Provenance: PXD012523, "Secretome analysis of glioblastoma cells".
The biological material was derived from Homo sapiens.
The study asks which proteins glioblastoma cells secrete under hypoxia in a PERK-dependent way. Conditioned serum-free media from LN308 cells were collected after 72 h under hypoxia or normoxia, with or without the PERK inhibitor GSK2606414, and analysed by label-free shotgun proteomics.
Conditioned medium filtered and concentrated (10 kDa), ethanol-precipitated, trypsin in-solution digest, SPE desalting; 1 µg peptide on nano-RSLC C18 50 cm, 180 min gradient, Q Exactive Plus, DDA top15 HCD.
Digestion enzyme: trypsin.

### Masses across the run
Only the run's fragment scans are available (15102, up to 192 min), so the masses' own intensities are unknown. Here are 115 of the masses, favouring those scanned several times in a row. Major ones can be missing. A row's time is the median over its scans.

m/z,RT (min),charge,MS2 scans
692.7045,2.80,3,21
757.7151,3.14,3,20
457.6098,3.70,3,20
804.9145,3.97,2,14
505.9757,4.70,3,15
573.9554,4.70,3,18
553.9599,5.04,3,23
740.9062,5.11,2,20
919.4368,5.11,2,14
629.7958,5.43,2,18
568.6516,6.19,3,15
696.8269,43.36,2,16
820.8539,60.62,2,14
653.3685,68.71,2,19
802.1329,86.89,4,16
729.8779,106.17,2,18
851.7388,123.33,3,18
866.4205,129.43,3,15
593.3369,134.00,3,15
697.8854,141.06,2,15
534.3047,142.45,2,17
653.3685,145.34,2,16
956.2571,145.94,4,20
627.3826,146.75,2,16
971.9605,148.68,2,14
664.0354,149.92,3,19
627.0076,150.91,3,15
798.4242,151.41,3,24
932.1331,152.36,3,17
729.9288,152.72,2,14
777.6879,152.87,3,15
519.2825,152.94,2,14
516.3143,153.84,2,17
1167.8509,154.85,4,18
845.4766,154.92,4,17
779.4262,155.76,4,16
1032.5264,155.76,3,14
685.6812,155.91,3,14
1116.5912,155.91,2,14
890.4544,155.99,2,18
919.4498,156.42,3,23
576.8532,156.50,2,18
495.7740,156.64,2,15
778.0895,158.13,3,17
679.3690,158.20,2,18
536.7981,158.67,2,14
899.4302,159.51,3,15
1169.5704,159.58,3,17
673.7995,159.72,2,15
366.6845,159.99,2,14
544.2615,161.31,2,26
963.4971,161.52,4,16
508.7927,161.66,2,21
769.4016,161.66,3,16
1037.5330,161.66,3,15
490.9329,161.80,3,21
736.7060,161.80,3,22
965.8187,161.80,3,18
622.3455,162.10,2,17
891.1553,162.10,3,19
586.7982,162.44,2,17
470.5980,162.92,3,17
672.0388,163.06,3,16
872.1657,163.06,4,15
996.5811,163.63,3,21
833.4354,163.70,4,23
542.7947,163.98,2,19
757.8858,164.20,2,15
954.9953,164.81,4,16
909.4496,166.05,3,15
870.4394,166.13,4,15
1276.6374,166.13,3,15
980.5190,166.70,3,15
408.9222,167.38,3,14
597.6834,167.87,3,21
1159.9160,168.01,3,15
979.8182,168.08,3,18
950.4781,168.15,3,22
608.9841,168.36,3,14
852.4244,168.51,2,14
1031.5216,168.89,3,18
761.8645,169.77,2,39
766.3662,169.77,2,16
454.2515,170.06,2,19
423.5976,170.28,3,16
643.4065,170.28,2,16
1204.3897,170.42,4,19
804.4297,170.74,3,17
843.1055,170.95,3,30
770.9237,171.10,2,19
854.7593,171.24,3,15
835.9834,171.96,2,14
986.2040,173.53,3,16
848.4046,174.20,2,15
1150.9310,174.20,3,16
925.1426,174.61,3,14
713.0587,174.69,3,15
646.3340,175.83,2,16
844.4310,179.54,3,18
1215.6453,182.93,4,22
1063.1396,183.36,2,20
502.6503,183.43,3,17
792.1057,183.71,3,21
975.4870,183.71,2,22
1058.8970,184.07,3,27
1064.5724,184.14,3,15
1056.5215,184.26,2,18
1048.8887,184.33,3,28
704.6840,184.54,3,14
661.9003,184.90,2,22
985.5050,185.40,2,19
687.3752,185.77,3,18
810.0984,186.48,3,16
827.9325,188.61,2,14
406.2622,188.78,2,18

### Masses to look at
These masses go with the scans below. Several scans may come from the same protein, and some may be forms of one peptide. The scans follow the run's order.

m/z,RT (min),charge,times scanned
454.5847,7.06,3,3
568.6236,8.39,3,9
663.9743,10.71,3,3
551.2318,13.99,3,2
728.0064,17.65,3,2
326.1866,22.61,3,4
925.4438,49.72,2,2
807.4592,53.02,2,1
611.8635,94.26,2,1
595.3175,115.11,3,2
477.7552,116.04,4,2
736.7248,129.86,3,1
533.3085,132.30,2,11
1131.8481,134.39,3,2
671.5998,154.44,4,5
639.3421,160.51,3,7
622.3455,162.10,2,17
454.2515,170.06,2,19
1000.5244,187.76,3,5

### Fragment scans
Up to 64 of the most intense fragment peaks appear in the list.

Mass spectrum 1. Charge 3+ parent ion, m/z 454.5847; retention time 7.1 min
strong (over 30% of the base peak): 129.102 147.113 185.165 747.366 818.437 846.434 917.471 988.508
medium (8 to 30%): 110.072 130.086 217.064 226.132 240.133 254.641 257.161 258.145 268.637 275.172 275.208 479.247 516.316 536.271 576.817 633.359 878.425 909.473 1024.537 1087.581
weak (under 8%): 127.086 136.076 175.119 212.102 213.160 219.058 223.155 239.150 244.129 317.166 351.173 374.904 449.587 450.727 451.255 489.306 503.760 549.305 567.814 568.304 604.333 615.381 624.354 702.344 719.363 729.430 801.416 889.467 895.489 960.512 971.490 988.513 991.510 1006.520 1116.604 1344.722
Assignment: no peptide assigned

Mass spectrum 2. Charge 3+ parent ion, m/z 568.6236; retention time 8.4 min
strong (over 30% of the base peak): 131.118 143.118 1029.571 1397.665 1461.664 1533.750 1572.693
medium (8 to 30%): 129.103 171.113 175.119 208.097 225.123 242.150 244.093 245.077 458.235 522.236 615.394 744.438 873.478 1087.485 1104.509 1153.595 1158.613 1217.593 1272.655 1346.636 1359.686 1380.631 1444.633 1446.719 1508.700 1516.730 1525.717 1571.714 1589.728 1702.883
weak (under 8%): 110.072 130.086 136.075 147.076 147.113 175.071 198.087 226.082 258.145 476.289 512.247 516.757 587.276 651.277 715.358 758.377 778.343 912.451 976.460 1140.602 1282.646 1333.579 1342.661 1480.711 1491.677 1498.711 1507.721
Assignment: GISSSNEGVEEPSKKR
Estimated probability: 99%
Source protein: CDKN2A-interacting protein (CDKN2AIP, Q9NXV6)
Marked peaks: {"a2": 143.118, "y14": 1533.750, "y9": 1029.571, "y12": 1359.686, "y7": 873.478, "y5": 615.394, "b2": 171.113, "y13": 1446.719, "y14-17": 1516.730, "y1": 175.119, "y10": 1158.613, "NE internal": 244.093, "y6": 744.438, "y11": 1272.655, "y14-18(2+)": 758.377, "y10-18": 1140.602, "SS internal": 175.071, "b3": 258.145, "y12-17": 1342.661, "NE-18 internal": 226.082, "SS-28 internal": 147.076}

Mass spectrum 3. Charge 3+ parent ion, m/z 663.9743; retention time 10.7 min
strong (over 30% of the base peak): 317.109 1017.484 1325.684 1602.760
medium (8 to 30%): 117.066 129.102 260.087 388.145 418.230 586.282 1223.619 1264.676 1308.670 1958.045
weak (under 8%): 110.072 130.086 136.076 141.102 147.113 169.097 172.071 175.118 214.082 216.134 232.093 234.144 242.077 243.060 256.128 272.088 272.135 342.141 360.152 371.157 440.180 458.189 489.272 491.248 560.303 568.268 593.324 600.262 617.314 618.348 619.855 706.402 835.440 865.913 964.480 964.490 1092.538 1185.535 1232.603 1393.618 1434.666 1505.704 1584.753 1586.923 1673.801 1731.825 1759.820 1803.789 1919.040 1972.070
Assignment: [Carbamidomethyl]-SDGAPASDSKPGSSEAAPSSK
Estimated probability: 70%
Source protein: Brain acid soluble protein 1 (BASP1, P80723), if the peptide is right
Marked peaks: {"y17": 1602.760, "y11": 1017.484, "b3": 317.109, "b2": 260.087, "y1-18": 129.102, "y4": 418.230, "PASDSK internal": 586.282, "a1": 117.066, "b4": 388.145, "y15": 1434.666, "PASD internal": 371.157, "y2": 234.144, "y17-18": 1584.753, "y16": 1505.704, "b2-18": 242.077, "y2-18": 216.134, "y19(2+)": 865.913, "AP internal": 169.097, "PASDS internal": 458.189, "y1": 147.113, "y1-17": 130.086, "y18": 1673.801, "y6": 560.303, "y13": 1232.603, "AP-28 internal": 141.102, "a4": 360.152, "a2": 232.093, "PAS internal": 256.128}

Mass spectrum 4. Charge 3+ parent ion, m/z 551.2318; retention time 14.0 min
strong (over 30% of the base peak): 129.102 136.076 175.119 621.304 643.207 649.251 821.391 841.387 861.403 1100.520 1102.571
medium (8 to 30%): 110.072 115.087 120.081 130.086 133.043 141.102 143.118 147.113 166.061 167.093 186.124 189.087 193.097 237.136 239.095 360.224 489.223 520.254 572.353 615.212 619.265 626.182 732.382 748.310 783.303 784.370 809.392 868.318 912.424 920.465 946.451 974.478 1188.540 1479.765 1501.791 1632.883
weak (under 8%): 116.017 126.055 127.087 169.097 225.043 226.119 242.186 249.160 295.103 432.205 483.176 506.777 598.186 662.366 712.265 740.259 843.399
Assignment: [Carbamidomethyl]-QHC[Carbamidomethyl]C[Carbamidomethyl]PAGYTC[Carbamidomethyl]NVK
Estimated probability: 40%
Other possibilities: QH[Carbamidomethyl]C[Carbamidomethyl]C[Carbamidomethyl]PAGYTC[Carbamidomethyl]NVK, probability 30%
Positional isomers that this scan does not fully resolve.
Source protein: Progranulin (GRN, P28799), if the peptide is right
Marked peaks (best match): {"y1-18": 129.102, "b4": 643.207, "y7": 841.387, "Imm-Y": 136.076, "y5": 621.304, "a4": 615.212, "Imm-H": 110.072, "y4": 520.254, "y1": 147.113, "y1-17": 130.086, "y6": 784.370, "b4-17": 626.182, "Imm-C(cam)": 133.043, "y8": 912.424, "b7": 868.318, "y3": 360.224, "b3": 483.176, "a5": 712.265, "b5": 740.259, "PAG internal": 226.119}

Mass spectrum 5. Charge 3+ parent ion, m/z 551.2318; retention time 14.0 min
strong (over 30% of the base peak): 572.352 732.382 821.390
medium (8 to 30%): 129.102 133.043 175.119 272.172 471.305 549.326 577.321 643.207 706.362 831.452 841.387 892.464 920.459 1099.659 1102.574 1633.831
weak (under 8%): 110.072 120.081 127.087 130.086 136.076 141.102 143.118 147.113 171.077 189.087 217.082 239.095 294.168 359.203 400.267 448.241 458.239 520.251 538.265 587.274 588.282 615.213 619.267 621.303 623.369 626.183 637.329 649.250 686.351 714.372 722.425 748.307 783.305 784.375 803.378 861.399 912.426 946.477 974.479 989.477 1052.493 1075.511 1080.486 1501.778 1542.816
Assignment: QH[Carbamidomethyl]C[Carbamidomethyl]C[Carbamidomethyl]PAGYTC[Carbamidomethyl]NVK
Estimated probability: 20%
Other possibilities: [Carbamidomethyl]-QHC[Carbamidomethyl]C[Carbamidomethyl]PAGYTC[Carbamidomethyl]NVK, probability 15%
Positional isomers that this scan does not fully resolve.
Source protein: Progranulin (GRN, P28799), if the peptide is right
Marked peaks (best match): {"y1-18": 129.102, "y7": 841.387, "b4": 643.207, "Imm-C(cam)": 133.043, "Imm-Y": 136.076, "y5": 621.303, "Imm-H": 110.072, "a4": 615.213, "y1": 147.113, "y1-17": 130.086, "y4": 520.251, "y8": 912.426, "b4-17": 626.183}

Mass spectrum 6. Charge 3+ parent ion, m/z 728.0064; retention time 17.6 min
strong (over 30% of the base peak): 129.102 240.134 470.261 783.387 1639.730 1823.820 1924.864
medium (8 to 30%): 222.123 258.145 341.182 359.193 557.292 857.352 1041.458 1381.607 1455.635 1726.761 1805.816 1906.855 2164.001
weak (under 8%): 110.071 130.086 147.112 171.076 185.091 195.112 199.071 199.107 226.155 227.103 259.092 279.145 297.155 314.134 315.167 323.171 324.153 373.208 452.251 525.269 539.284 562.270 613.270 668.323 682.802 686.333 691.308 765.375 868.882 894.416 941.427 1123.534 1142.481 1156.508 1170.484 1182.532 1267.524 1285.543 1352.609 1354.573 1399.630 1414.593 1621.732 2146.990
Assignment: EKTPSPKEEDEEPESPPEK
Estimated probability: 99%
Source protein: Nuclear ubiquitous casein and cyclin-dependent kinase substrate 1 (NUCKS1, Q9H1E3)
Marked peaks: {"y7": 783.387, "y16": 1823.820, "b2-18": 240.134, "y17": 1924.864, "y1-18": 129.102, "y4": 470.261, "y14": 1639.730, "b3": 359.193, "b2": 258.145, "y5": 557.292, "b3-18": 341.182, "b17": 1906.855, "y16-18": 1805.816, "y15": 1726.761, "b12-18": 1381.607, "PK internal": 226.155, "y6": 686.333, "y3": 373.208, "b10-18": 1123.534, "y1": 147.112, "y10": 1156.508, "y7-18": 765.375, "EP internal": 227.103, "y11": 1285.543, "y12": 1414.593, "b5-18": 525.269, "TP internal": 199.107, "y5-18": 539.284, "PPE internal": 324.153, "b12": 1399.630, "y1-17": 130.086, "y8-18": 894.416, "y6-18": 668.323, "y14-18": 1621.732, "PP internal": 195.112, "PS internal": 185.091, "b12-18(2+)": 691.308, "PES internal": 314.134, "y4-18": 452.251, "b10-18(2+)": 562.270, "EE internal": 259.092, "y11-18": 1267.524}

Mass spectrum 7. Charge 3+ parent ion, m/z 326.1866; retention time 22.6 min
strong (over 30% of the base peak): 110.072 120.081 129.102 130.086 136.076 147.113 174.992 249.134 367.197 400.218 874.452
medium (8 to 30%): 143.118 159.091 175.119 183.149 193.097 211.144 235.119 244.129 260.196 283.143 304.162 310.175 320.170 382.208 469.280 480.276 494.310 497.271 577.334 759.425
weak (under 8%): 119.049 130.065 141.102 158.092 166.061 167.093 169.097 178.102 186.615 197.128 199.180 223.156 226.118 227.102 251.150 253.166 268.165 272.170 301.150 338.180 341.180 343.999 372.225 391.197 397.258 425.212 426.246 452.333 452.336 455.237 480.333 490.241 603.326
Assignment: KDGVPIGYK
Estimated probability: 99%
Source protein: Peptidyl-prolyl cis-trans isomerase H (PPIH, O43447)
Marked peaks: {"Imm-Y": 136.076, "y1-18": 129.102, "y1": 147.113, "y3": 367.197, "b4": 400.218, "y1-17": 130.086, "b2": 244.129, "y5": 577.334, "a5": 469.280, "b5": 497.271, "b3-18": 283.143, "y2": 310.175, "y4": 480.276, "b4-18": 382.208, "b2-18": 226.118, "a4": 372.225, "b2-17": 227.102, "b3": 301.150, "PIG internal": 268.165}

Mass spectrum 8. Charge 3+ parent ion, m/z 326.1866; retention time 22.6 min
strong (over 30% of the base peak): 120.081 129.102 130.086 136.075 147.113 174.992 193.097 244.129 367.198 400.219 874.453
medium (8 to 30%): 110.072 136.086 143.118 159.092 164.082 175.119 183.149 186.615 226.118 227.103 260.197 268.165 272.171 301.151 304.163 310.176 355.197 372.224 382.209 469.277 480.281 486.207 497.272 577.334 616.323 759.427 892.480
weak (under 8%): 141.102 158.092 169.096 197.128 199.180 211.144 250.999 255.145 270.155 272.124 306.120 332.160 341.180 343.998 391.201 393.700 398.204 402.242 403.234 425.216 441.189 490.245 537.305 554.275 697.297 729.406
Same precursor as scan 7 and at about the same time. Recurring here: that scan's b3, b4, b5, y1, y2, y3, y4 and y5.
Assignment: KDGVPIGYK
Estimated probability: 99%
Source protein: Peptidyl-prolyl cis-trans isomerase H (PPIH, O43447)
Marked peaks: {"y1-18": 129.102, "y1": 147.113, "y3": 367.198, "b4": 400.219, "y1-17": 130.086, "Imm-Y": 136.075, "b2": 244.129, "y5": 577.334, "PI-28 internal": 183.149, "y4": 480.281, "a5": 469.277, "b5": 497.272, "y2": 310.176, "b4-18": 382.209, "a4": 372.224, "b3": 301.151, "b2-18": 226.118, "b2-17": 227.103, "PIG internal": 268.165, "VP internal": 197.128, "PI internal": 211.144, "DGV internal": 272.124}

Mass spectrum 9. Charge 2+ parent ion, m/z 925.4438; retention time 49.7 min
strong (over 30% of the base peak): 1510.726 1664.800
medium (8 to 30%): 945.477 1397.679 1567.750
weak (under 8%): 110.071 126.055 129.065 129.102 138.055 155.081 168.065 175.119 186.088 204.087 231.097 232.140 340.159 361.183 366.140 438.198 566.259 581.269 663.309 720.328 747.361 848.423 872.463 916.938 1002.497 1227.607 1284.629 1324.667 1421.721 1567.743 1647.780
Assignment: GQPGP[Oxidation]P[Oxidation]GPQGPPGIGYEGR
Estimated probability: 90%
Source protein: Collagen alpha-1(XVIII) chain (COL18A1, P39060)
Marked peaks: {"y17": 1664.800, "y15": 1510.726, "y16": 1567.750, "y14": 1397.679, "y9": 945.477, "y10": 1002.497, "y5": 581.269, "b2": 186.088, "y12": 1227.607, "y2": 232.140, "y13": 1284.629, "PG internal": 155.081, "y1": 175.119, "y8": 848.423, "y17-17": 1647.780, "y15-17(2+)": 747.361, "PGP[Oxidation]P[Oxidation]G internal": 438.198, "b8": 720.328, "b6": 566.259, "y3": 361.183, "b4": 340.159, "p-17(2+)": 916.938}

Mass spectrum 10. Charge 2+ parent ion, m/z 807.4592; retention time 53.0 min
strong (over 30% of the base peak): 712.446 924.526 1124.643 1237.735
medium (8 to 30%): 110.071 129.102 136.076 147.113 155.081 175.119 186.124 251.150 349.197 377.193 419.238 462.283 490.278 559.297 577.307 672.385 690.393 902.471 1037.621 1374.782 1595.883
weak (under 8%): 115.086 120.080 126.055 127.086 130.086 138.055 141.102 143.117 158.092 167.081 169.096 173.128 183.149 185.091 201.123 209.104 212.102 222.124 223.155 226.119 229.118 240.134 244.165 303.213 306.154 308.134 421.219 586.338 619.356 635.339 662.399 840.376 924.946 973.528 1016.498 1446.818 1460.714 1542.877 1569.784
Assignment: APAHLSLPDPQALKR
Estimated probability: 99%
Source protein: Progranulin (GRN, P28799)
Marked peaks: {"y6": 712.446, "y8": 924.526, "y10": 1124.643, "y11": 1237.735, "b5": 490.278, "y1": 175.119, "b7": 690.393, "b4": 377.193, "Imm-H": 110.071, "b9": 902.471, "y12": 1374.782, "y9": 1037.621, "b7-18": 672.385, "a5": 462.283, "b6-18": 559.297, "b6": 577.307, "HL internal": 251.150, "PAHL internal": 419.238, "a4": 349.197, "a2": 141.102, "PQ internal": 226.119, "a7": 662.399, "LS internal": 201.123, "y14": 1542.877, "PAH internal": 306.154, "b2": 169.096, "HL-28 internal": 223.155, "LS-28 internal": 173.128, "PAHLSL internal": 619.356, "y2": 303.213, "y1-17": 158.092, "AH internal": 209.104, "b3": 240.134, "b3-18": 222.124}

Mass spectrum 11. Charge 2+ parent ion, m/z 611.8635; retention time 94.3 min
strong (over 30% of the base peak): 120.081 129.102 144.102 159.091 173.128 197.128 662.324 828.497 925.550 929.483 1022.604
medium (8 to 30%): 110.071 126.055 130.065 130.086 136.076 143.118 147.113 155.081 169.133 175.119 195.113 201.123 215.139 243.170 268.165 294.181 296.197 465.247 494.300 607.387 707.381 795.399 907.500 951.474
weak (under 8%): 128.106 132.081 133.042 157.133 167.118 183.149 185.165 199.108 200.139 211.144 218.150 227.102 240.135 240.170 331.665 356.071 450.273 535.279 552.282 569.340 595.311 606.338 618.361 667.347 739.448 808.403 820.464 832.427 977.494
Assignment: SLPPPIITWAK
Estimated probability: 99%
Source protein: Hemicentin-1 (HMCN1, Q96RW7)
Marked peaks: {"y8": 925.550, "y9": 1022.604, "y7": 828.497, "y1-18": 129.102, "a2": 173.128, "Imm-W": 159.091, "y1": 147.113, "b2": 201.123, "y1-17": 130.086, "y5": 618.361, "y2": 218.150, "y2-18": 200.139}

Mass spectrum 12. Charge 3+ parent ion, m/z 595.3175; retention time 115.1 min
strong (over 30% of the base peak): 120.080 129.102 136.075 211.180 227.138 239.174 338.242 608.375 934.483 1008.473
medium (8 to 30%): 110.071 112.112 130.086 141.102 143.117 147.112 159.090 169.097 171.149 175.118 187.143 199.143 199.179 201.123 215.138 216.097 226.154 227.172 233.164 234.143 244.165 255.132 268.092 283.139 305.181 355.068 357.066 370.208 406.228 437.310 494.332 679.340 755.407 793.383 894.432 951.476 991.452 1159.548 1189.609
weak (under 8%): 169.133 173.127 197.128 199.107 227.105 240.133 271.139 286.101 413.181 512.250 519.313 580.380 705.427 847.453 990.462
Assignment: [Delta:H(2)C(2)]-VIVVGNPANTNC[Carbamidomethyl]LTASK
Estimated probability: 90%
Source protein: Malate dehydrogenase, cytoplasmic (MDH1, P40925)
Marked peaks: {"a2": 211.180, "b2": 239.174, "b3": 338.242, "y1-18": 129.102, "y9": 1008.473, "b6": 608.375, "b5": 494.332, "b4": 437.310, "y4": 406.228, "y1": 147.112, "y9-17": 991.452, "NPA internal": 283.139, "y8": 894.432, "y7": 793.383, "y6": 679.340, "VV internal": 199.143, "LT internal": 215.138, "y1-17": 130.086, "NT internal": 216.097, "PA-28 internal": 141.102, "PA internal": 169.097, "VV-28 internal": 171.149, "y3": 305.181, "VVGN internal": 370.208, "LT-28 internal": 187.143, "y2": 234.143, "a6": 580.380, "y9-18": 990.462, "LT-18 internal": 197.128, "y5": 519.313, "b7": 705.427, "VGN internal": 271.139}

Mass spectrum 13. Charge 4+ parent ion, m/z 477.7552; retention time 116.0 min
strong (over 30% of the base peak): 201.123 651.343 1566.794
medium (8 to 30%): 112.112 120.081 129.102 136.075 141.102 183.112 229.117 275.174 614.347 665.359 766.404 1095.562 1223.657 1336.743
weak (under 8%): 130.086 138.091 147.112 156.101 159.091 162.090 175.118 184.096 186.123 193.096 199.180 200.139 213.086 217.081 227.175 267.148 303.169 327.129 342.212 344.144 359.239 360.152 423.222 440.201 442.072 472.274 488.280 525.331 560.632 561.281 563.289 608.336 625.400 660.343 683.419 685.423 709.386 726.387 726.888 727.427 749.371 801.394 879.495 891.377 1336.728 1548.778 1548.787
Assignment: DLLDDLKSELTGK[Carbamidomethyl]FEK
Estimated probability: 90%
Source protein: Annexin A5 (ANXA5, P08758)
Marked peaks: {"a2": 201.123, "y13": 1566.794, "y1-18": 129.102, "y6": 766.404, "b2": 229.117, "y9": 1095.562, "Imm-F": 120.081, "y10": 1223.657, "y5": 665.359, "y11": 1336.743, "LL-28 internal": 199.180, "LDD internal": 344.144, "y1": 147.112, "b10-17(2+)": 563.289, "y3": 423.222, "y13-18": 1548.787, "LL internal": 227.175, "y12(2+) iso1": 726.888, "y4": 608.336, "y1-17": 130.086, "y7": 879.495, "y14(3+)": 560.632, "y12(2+)": 726.387, "SE internal": 217.081}

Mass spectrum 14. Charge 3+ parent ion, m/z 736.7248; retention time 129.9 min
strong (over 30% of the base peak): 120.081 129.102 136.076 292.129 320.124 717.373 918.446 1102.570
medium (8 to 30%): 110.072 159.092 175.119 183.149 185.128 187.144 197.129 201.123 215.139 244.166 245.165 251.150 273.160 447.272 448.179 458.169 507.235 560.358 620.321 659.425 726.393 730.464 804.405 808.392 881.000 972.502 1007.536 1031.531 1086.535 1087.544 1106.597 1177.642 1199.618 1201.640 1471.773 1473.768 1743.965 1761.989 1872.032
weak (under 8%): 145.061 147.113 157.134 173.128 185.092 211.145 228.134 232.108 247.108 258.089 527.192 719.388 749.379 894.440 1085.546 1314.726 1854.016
Assignment: [Carbamidomethyl]-DFQPVLHLVALNSPLSGGMR
Estimated probability: 60%
Other possibilities: D[Carbamidomethyl]FQPVLHLVALNSPLSGGMR, probability 5%
Positional isomers that this scan does not fully resolve.
Source protein: Collagen alpha-1(XVIII) chain (COL18A1, P39060), if the peptide is right
Marked peaks (best match): {"a2": 292.129, "Imm-F": 120.081, "y7": 717.373, "y9": 918.446, "b2": 320.124, "y11": 1102.570, "y8": 804.405, "y18-17": 1872.032, "y12": 1201.640, "Imm-H": 110.072, "b10": 1177.642, "b8": 1007.536, "y5": 507.235, "y17-17": 1743.965, "y10": 1031.531, "y1": 175.119, "PVLHLV internal": 659.425, "PVLH internal": 447.272, "PVLHL internal": 560.358, "y14(2+)": 726.393, "LS internal": 201.123, "PL-28 internal": 183.149, "y17(2+)": 881.000, "AL internal": 185.128, "b13-18": 1473.768, "b9": 1106.597, "PV internal": 197.129, "LH internal": 251.150, "b3": 448.179, "y6": 620.321, "LN internal": 228.134, "LS-28 internal": 173.128, "b7": 894.440, "y11-17": 1085.546, "SP internal": 185.092, "y13": 1314.726, "PL internal": 211.145, "a1": 145.061, "AL-28 internal": 157.134}

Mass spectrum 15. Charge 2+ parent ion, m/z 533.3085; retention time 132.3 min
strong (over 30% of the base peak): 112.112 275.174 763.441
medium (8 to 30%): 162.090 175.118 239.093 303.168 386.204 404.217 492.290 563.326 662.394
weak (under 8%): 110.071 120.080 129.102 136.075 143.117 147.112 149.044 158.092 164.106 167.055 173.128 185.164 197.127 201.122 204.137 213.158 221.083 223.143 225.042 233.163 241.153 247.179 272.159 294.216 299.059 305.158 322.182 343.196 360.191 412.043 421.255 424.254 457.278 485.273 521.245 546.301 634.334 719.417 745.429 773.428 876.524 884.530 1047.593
Assignment: [Delta:H(2)C(2)]-YLTVAAVFR
Estimated probability: 85%
Source protein: Tubulin beta chain (TUBB, P07437) (or a close relative)
Marked peaks: {"y7": 763.441, "a2": 275.174, "y5": 563.326, "y6": 662.394, "b2": 303.168, "a1": 162.090, "b3": 404.217, "y1": 175.118, "y4": 492.290, "b3-18": 386.204, "Imm-F": 120.080, "Imm-Y": 136.075, "y2-17": 305.158, "TVAA internal": 343.196, "TV-28 internal": 173.128, "y7-18": 745.429, "y3": 421.255, "y1-17": 158.092, "TV internal": 201.122, "b4-18": 485.273, "y2": 322.182, "TVA internal": 272.159, "y8": 876.524, "y5-17": 546.301}

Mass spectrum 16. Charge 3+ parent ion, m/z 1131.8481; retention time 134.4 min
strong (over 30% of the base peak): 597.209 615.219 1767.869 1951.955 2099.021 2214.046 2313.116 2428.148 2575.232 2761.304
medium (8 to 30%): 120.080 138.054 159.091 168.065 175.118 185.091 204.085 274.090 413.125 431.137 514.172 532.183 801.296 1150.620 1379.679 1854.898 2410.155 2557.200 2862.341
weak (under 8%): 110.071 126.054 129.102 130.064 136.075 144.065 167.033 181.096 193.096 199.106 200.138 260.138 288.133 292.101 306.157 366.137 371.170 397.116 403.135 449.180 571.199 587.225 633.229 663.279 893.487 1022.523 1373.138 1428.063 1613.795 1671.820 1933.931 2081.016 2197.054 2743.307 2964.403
Assignment: C[Pyro-carbamidomethyl]TWTTWFDVDFPSPGPHGGDKETYNNIIR
Estimated probability: 70%
Source protein: Mucin-5AC (MUC5AC, P98088), if the peptide is right
Marked peaks: {"y23": 2575.232, "y19": 2099.021, "y16": 1767.869, "y18": 1951.955, "y22": 2428.148, "y24": 2761.304, "b5-18": 615.219, "y20": 2214.046, "y21": 2313.116, "b6-18": 801.296, "Imm-W": 159.091, "y25": 2862.341, "PS internal": 185.091, "b4-18": 514.172, "y23-18": 2557.200, "b3": 431.137, "b4": 532.183, "b3-18": 413.125, "y9": 1150.620, "y12": 1379.679, "y17": 1854.898, "y22-18": 2410.155, "Imm-F": 120.080, "y1": 175.118, "y14": 1613.795, "y18-18": 1933.931, "y19-18": 2081.016, "TW internal": 288.133, "y7": 893.487, "Imm-Y": 136.075, "b5": 633.229, "y8": 1022.523, "TW-28 internal": 260.138, "Imm-H": 110.071, "WFD internal": 449.180}

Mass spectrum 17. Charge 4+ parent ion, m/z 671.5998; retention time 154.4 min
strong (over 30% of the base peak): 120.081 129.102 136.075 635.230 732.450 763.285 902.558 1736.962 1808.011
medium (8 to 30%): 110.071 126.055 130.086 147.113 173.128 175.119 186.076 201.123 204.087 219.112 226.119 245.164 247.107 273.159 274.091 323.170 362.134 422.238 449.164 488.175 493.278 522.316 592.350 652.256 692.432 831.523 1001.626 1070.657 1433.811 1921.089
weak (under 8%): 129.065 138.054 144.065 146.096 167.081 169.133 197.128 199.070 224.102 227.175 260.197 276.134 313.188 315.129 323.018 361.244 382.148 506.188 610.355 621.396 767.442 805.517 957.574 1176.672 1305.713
Assignment: [Delta:H(2)C(2)]-YGDSGEQIAGFVKEFSHIAFLTIK
Estimated probability: 90%
Source protein: Lysosomal protective protein (CTSA, P10619)
Marked peaks: {"y16": 1808.011, "y15": 1736.962, "Imm-F": 120.081, "Imm-Y": 136.075, "y1-18": 129.102, "b6": 635.230, "b7": 763.285, "y6": 692.432, "y17": 1921.089, "b3": 362.134, "Imm-H": 110.071, "a2": 219.112, "y12": 1433.811, "y1": 147.113, "b5-18": 488.175, "b2": 247.107, "b4": 449.164, "y1-17": 130.086, "AG internal": 129.065, "y11": 1305.713, "y10": 1176.672, "AGF internal": 276.134, "b5": 506.188, "y3": 361.244, "QIA internal": 313.188, "y7": 805.517, "y2": 260.197, "GEQ internal": 315.129, "y5": 621.396}

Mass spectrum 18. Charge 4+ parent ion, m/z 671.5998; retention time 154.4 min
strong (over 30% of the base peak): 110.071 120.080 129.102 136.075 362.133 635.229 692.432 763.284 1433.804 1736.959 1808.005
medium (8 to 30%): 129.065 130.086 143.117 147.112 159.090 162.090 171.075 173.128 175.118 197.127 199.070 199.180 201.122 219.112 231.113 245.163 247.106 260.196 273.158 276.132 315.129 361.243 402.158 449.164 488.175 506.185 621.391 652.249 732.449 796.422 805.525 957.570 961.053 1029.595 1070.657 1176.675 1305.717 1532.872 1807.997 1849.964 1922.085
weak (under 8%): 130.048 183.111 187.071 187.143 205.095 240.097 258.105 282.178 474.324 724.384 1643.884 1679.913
Same precursor as scan 17 and at about the same time. Shared peaks include that scan's y5, y6, y7, y10, y11, y12, y15 and y16.
Assignment: [Delta:H(2)C(2)]-YGDSGEQIAGFVKEFSHIAFLTIK
Estimated probability: 90%
Source protein: Lysosomal protective protein (CTSA, P10619)
Marked peaks: {"y16": 1808.005, "y15": 1736.959, "Imm-Y": 136.075, "Imm-F": 120.080, "b7": 763.284, "y1-18": 129.102, "b6": 635.229, "y6": 692.432, "Imm-H": 110.071, "y12": 1433.804, "b3": 362.133, "y1": 147.112, "y13": 1532.872, "a2": 219.112, "b2": 247.106, "b5-18": 488.175, "b5": 506.185, "y11": 1305.717, "y1-17": 130.086, "AG internal": 129.065, "b4": 449.164, "y10": 1176.675, "y17(2+)": 961.053, "AGF internal": 276.132, "y7": 805.525, "y3": 361.243, "y2": 260.196, "y5": 621.391, "y9": 1029.595, "GEQ internal": 315.129, "a1": 162.090, "SGEQ internal": 402.158, "GE internal": 187.071, "EQ-18 internal": 240.097, "y4": 474.324, "EQ internal": 258.105, "GF internal": 205.095}

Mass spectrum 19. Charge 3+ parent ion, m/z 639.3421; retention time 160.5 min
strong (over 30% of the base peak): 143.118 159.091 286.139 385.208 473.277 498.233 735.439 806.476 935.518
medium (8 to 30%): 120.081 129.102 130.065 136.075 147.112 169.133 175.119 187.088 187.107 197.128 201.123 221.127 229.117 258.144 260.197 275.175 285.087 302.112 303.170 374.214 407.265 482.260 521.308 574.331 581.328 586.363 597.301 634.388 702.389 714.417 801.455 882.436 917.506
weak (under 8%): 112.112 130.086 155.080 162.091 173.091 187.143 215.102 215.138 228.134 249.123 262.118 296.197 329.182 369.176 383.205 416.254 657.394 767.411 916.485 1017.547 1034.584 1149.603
Assignment: [Carbamidomethyl]-LDVPVWDVEATLNFLK
Estimated probability: 70%
Source protein: Sulfhydryl oxidase 1 (QSOX1, O00391), if the peptide is right
Marked peaks: {"PVWD internal": 498.233, "b2": 286.139, "b3": 385.208, "y7": 806.476, "y8": 935.518, "Imm-W": 159.091, "a1": 143.118, "y6": 735.439, "WD internal": 302.112, "Imm-F": 120.081, "VP internal": 197.128, "b5": 581.328, "b7": 882.436, "VP-28 internal": 169.133, "y4": 521.308, "y1-18": 129.102, "y8-18": 917.506, "DV-28 internal": 187.107, "y5": 634.388, "PVWDV internal": 597.301, "y1": 147.112, "y3": 407.265, "a2": 258.144, "b4": 482.260, "VE-28 internal": 201.123, "y2": 260.197, "VE internal": 229.117, "TLN internal": 329.182, "y1-17": 130.086, "PVW internal": 383.205, "LN internal": 228.134, "TL-28 internal": 187.143, "AT-18 internal": 155.080, "DV internal": 215.102, "AT internal": 173.091, "y9": 1034.584, "VPV internal": 296.197, "TL internal": 215.138, "b6": 767.411, "y10": 1149.603, "NF internal": 262.118}

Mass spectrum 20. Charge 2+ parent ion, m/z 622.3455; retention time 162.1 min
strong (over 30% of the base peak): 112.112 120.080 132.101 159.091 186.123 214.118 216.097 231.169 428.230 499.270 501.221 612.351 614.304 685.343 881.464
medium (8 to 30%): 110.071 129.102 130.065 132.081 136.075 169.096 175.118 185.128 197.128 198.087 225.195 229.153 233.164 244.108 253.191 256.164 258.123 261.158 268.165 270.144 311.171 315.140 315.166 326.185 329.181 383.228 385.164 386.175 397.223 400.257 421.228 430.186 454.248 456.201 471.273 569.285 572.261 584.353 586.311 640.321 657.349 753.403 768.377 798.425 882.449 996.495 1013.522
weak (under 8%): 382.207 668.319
Assignment: WGWALALTNVI
Estimated probability: 99%
Source protein: Plasma alpha-L-fucosidase (FUCA2, Q9BTY2)
Marked peaks: {"Imm-W": 159.091, "b6": 685.343, "y1": 132.101, "b8-18": 881.464, "b4": 501.221, "y2": 231.169, "b5": 614.304, "GWAL internal": 428.230, "b3": 430.186, "b7": 798.425, "a6": 657.349, "b2": 244.108, "TNV internal": 315.166, "a5": 586.311, "LTN-18 internal": 311.171, "LTN internal": 329.181, "b9-17": 996.495, "b9": 1013.522, "ALA internal": 256.164}

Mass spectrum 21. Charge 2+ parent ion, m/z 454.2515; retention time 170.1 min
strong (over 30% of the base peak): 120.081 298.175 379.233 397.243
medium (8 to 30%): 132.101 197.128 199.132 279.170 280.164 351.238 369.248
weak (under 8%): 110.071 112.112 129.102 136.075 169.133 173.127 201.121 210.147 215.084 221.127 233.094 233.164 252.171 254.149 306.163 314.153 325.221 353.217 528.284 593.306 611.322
Assignment: [Delta:H(2)C(2)]-IGTVMTFL
Estimated probability: 90%
Source protein: D-dopachrome decarboxylase (DDT, P30046)
Marked peaks: {"Imm-F": 120.081, "b3": 298.175, "b4": 397.243, "b4-18": 379.233, "y1": 132.101, "b3-18": 280.164, "a4": 369.248, "b2": 197.128, "y2": 279.170, "b6-18": 611.322, "MT internal": 233.094, "TV-28 internal": 173.127, "MT-18 internal": 215.084, "b5": 528.284, "a2": 169.133, "TV internal": 201.121, "a1": 112.112}

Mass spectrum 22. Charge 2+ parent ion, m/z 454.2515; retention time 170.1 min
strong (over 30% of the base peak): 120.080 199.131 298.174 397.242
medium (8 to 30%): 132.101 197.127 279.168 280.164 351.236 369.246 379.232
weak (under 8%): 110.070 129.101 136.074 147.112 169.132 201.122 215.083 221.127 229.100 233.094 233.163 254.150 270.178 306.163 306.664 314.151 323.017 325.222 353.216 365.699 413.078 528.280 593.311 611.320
Same precursor as scan 21 and at about the same time. Recurring here: that scan's b2, b3, b4, b5, y1 and y2.
Assignment: [Delta:H(2)C(2)]-IGTVMTFL
Estimated probability: 90%
Source protein: D-dopachrome decarboxylase (DDT, P30046)
Marked peaks: {"Imm-F": 120.080, "b3": 298.174, "b4": 397.242, "b4-18": 379.232, "y1": 132.101, "b3-18": 280.164, "a4": 369.246, "b2": 197.127, "y2": 279.168, "b6-18": 611.320, "a2": 169.132, "MT-18 internal": 215.083, "MT internal": 233.094, "a3": 270.178, "b5": 528.280, "TV internal": 201.122}

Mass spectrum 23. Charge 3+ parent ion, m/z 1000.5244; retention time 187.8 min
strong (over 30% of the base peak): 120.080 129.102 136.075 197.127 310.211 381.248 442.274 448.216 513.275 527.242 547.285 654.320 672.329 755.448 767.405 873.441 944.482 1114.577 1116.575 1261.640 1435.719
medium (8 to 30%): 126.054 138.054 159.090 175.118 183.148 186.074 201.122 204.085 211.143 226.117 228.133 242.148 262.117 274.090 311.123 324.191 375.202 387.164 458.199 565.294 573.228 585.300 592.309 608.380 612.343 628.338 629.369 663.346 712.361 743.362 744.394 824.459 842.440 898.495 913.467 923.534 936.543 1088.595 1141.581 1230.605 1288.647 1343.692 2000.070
Assignment: [Delta:H(2)C(2)]-LGLALNFSVFYYEILNNPELAC[Carbamidomethyl]TLAK
Estimated probability: 40%
Source protein: 14-3-3 protein theta (YWHAQ, P27348), if the peptide is right
Marked peaks: {"Imm-F": 120.080, "Imm-Y": 136.075, "NFSV internal": 448.216, "b4": 381.248, "b3": 310.211, "y1-18": 129.102, "b2": 197.127, "b7": 755.448, "y10": 1116.575, "b9-18": 923.534, "y11": 1230.605, "GLA internal": 242.148, "b6": 608.380, "y12": 1343.692, "b8-18": 824.459, "y2-17": 201.122, "y5": 592.309, "LNF internal": 375.202, "y6": 663.346}

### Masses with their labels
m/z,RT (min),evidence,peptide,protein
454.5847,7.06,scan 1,unknown,-
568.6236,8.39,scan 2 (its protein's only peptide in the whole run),GISSSNEGVEEPSKKR,CDKN2AIP (rests on one peptide)
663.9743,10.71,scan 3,[Carbamidomethyl]-SDGAPASDSKPGSSEAAPSSK (uncertain),"BASP1, if the peptide is right"
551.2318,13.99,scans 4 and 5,[Carbamidomethyl]-QHC[Carbamidomethyl]C[Carbamidomethyl]PAGYTC[Carbamidomethyl]NVK (only a guess),"GRN, if the peptide is right"
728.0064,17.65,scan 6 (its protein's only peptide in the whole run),EKTPSPKEEDEEPESPPEK,NUCKS1 (rests on one peptide)
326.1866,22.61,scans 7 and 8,KDGVPIGYK,PPIH
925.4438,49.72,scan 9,GQPGP[Oxidation]P[Oxidation]GPQGPPGIGYEGR,COL18A1
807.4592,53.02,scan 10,APAHLSLPDPQALKR,GRN
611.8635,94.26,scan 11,SLPPPIITWAK,HMCN1
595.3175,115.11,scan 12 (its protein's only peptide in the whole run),[Delta:H(2)C(2)]-VIVVGNPANTNC[Carbamidomethyl]LTASK,MDH1 (rests on one peptide)
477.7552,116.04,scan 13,DLLDDLKSELTGK[Carbamidomethyl]FEK,ANXA5
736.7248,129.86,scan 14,[Carbamidomethyl]-DFQPVLHLVALNSPLSGGMR (uncertain),"COL18A1, if the peptide is right"
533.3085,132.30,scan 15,[Delta:H(2)C(2)]-YLTVAAVFR,TUBB (or a close relative)
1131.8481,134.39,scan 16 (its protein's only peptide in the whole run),C[Pyro-carbamidomethyl]TWTTWFDVDFPSPGPHGGDKETYNNIIR (uncertain),"MUC5AC, if the peptide is right (rests on one peptide)"
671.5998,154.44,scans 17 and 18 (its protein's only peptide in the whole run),[Delta:H(2)C(2)]-YGDSGEQIAGFVKEFSHIAFLTIK,CTSA (rests on one peptide)
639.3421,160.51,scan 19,[Carbamidomethyl]-LDVPVWDVEATLNFLK (uncertain),"QSOX1, if the peptide is right"
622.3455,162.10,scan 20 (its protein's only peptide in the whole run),WGWALALTNVI,FUCA2 (rests on one peptide)
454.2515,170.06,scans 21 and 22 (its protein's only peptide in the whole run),[Delta:H(2)C(2)]-IGTVMTFL,DDT (rests on one peptide)
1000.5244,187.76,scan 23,[Delta:H(2)C(2)]-LGLALNFSVFYYEILNNPELAC[Carbamidomethyl]TLAK (only a guess),"YWHAQ, if the peptide is right"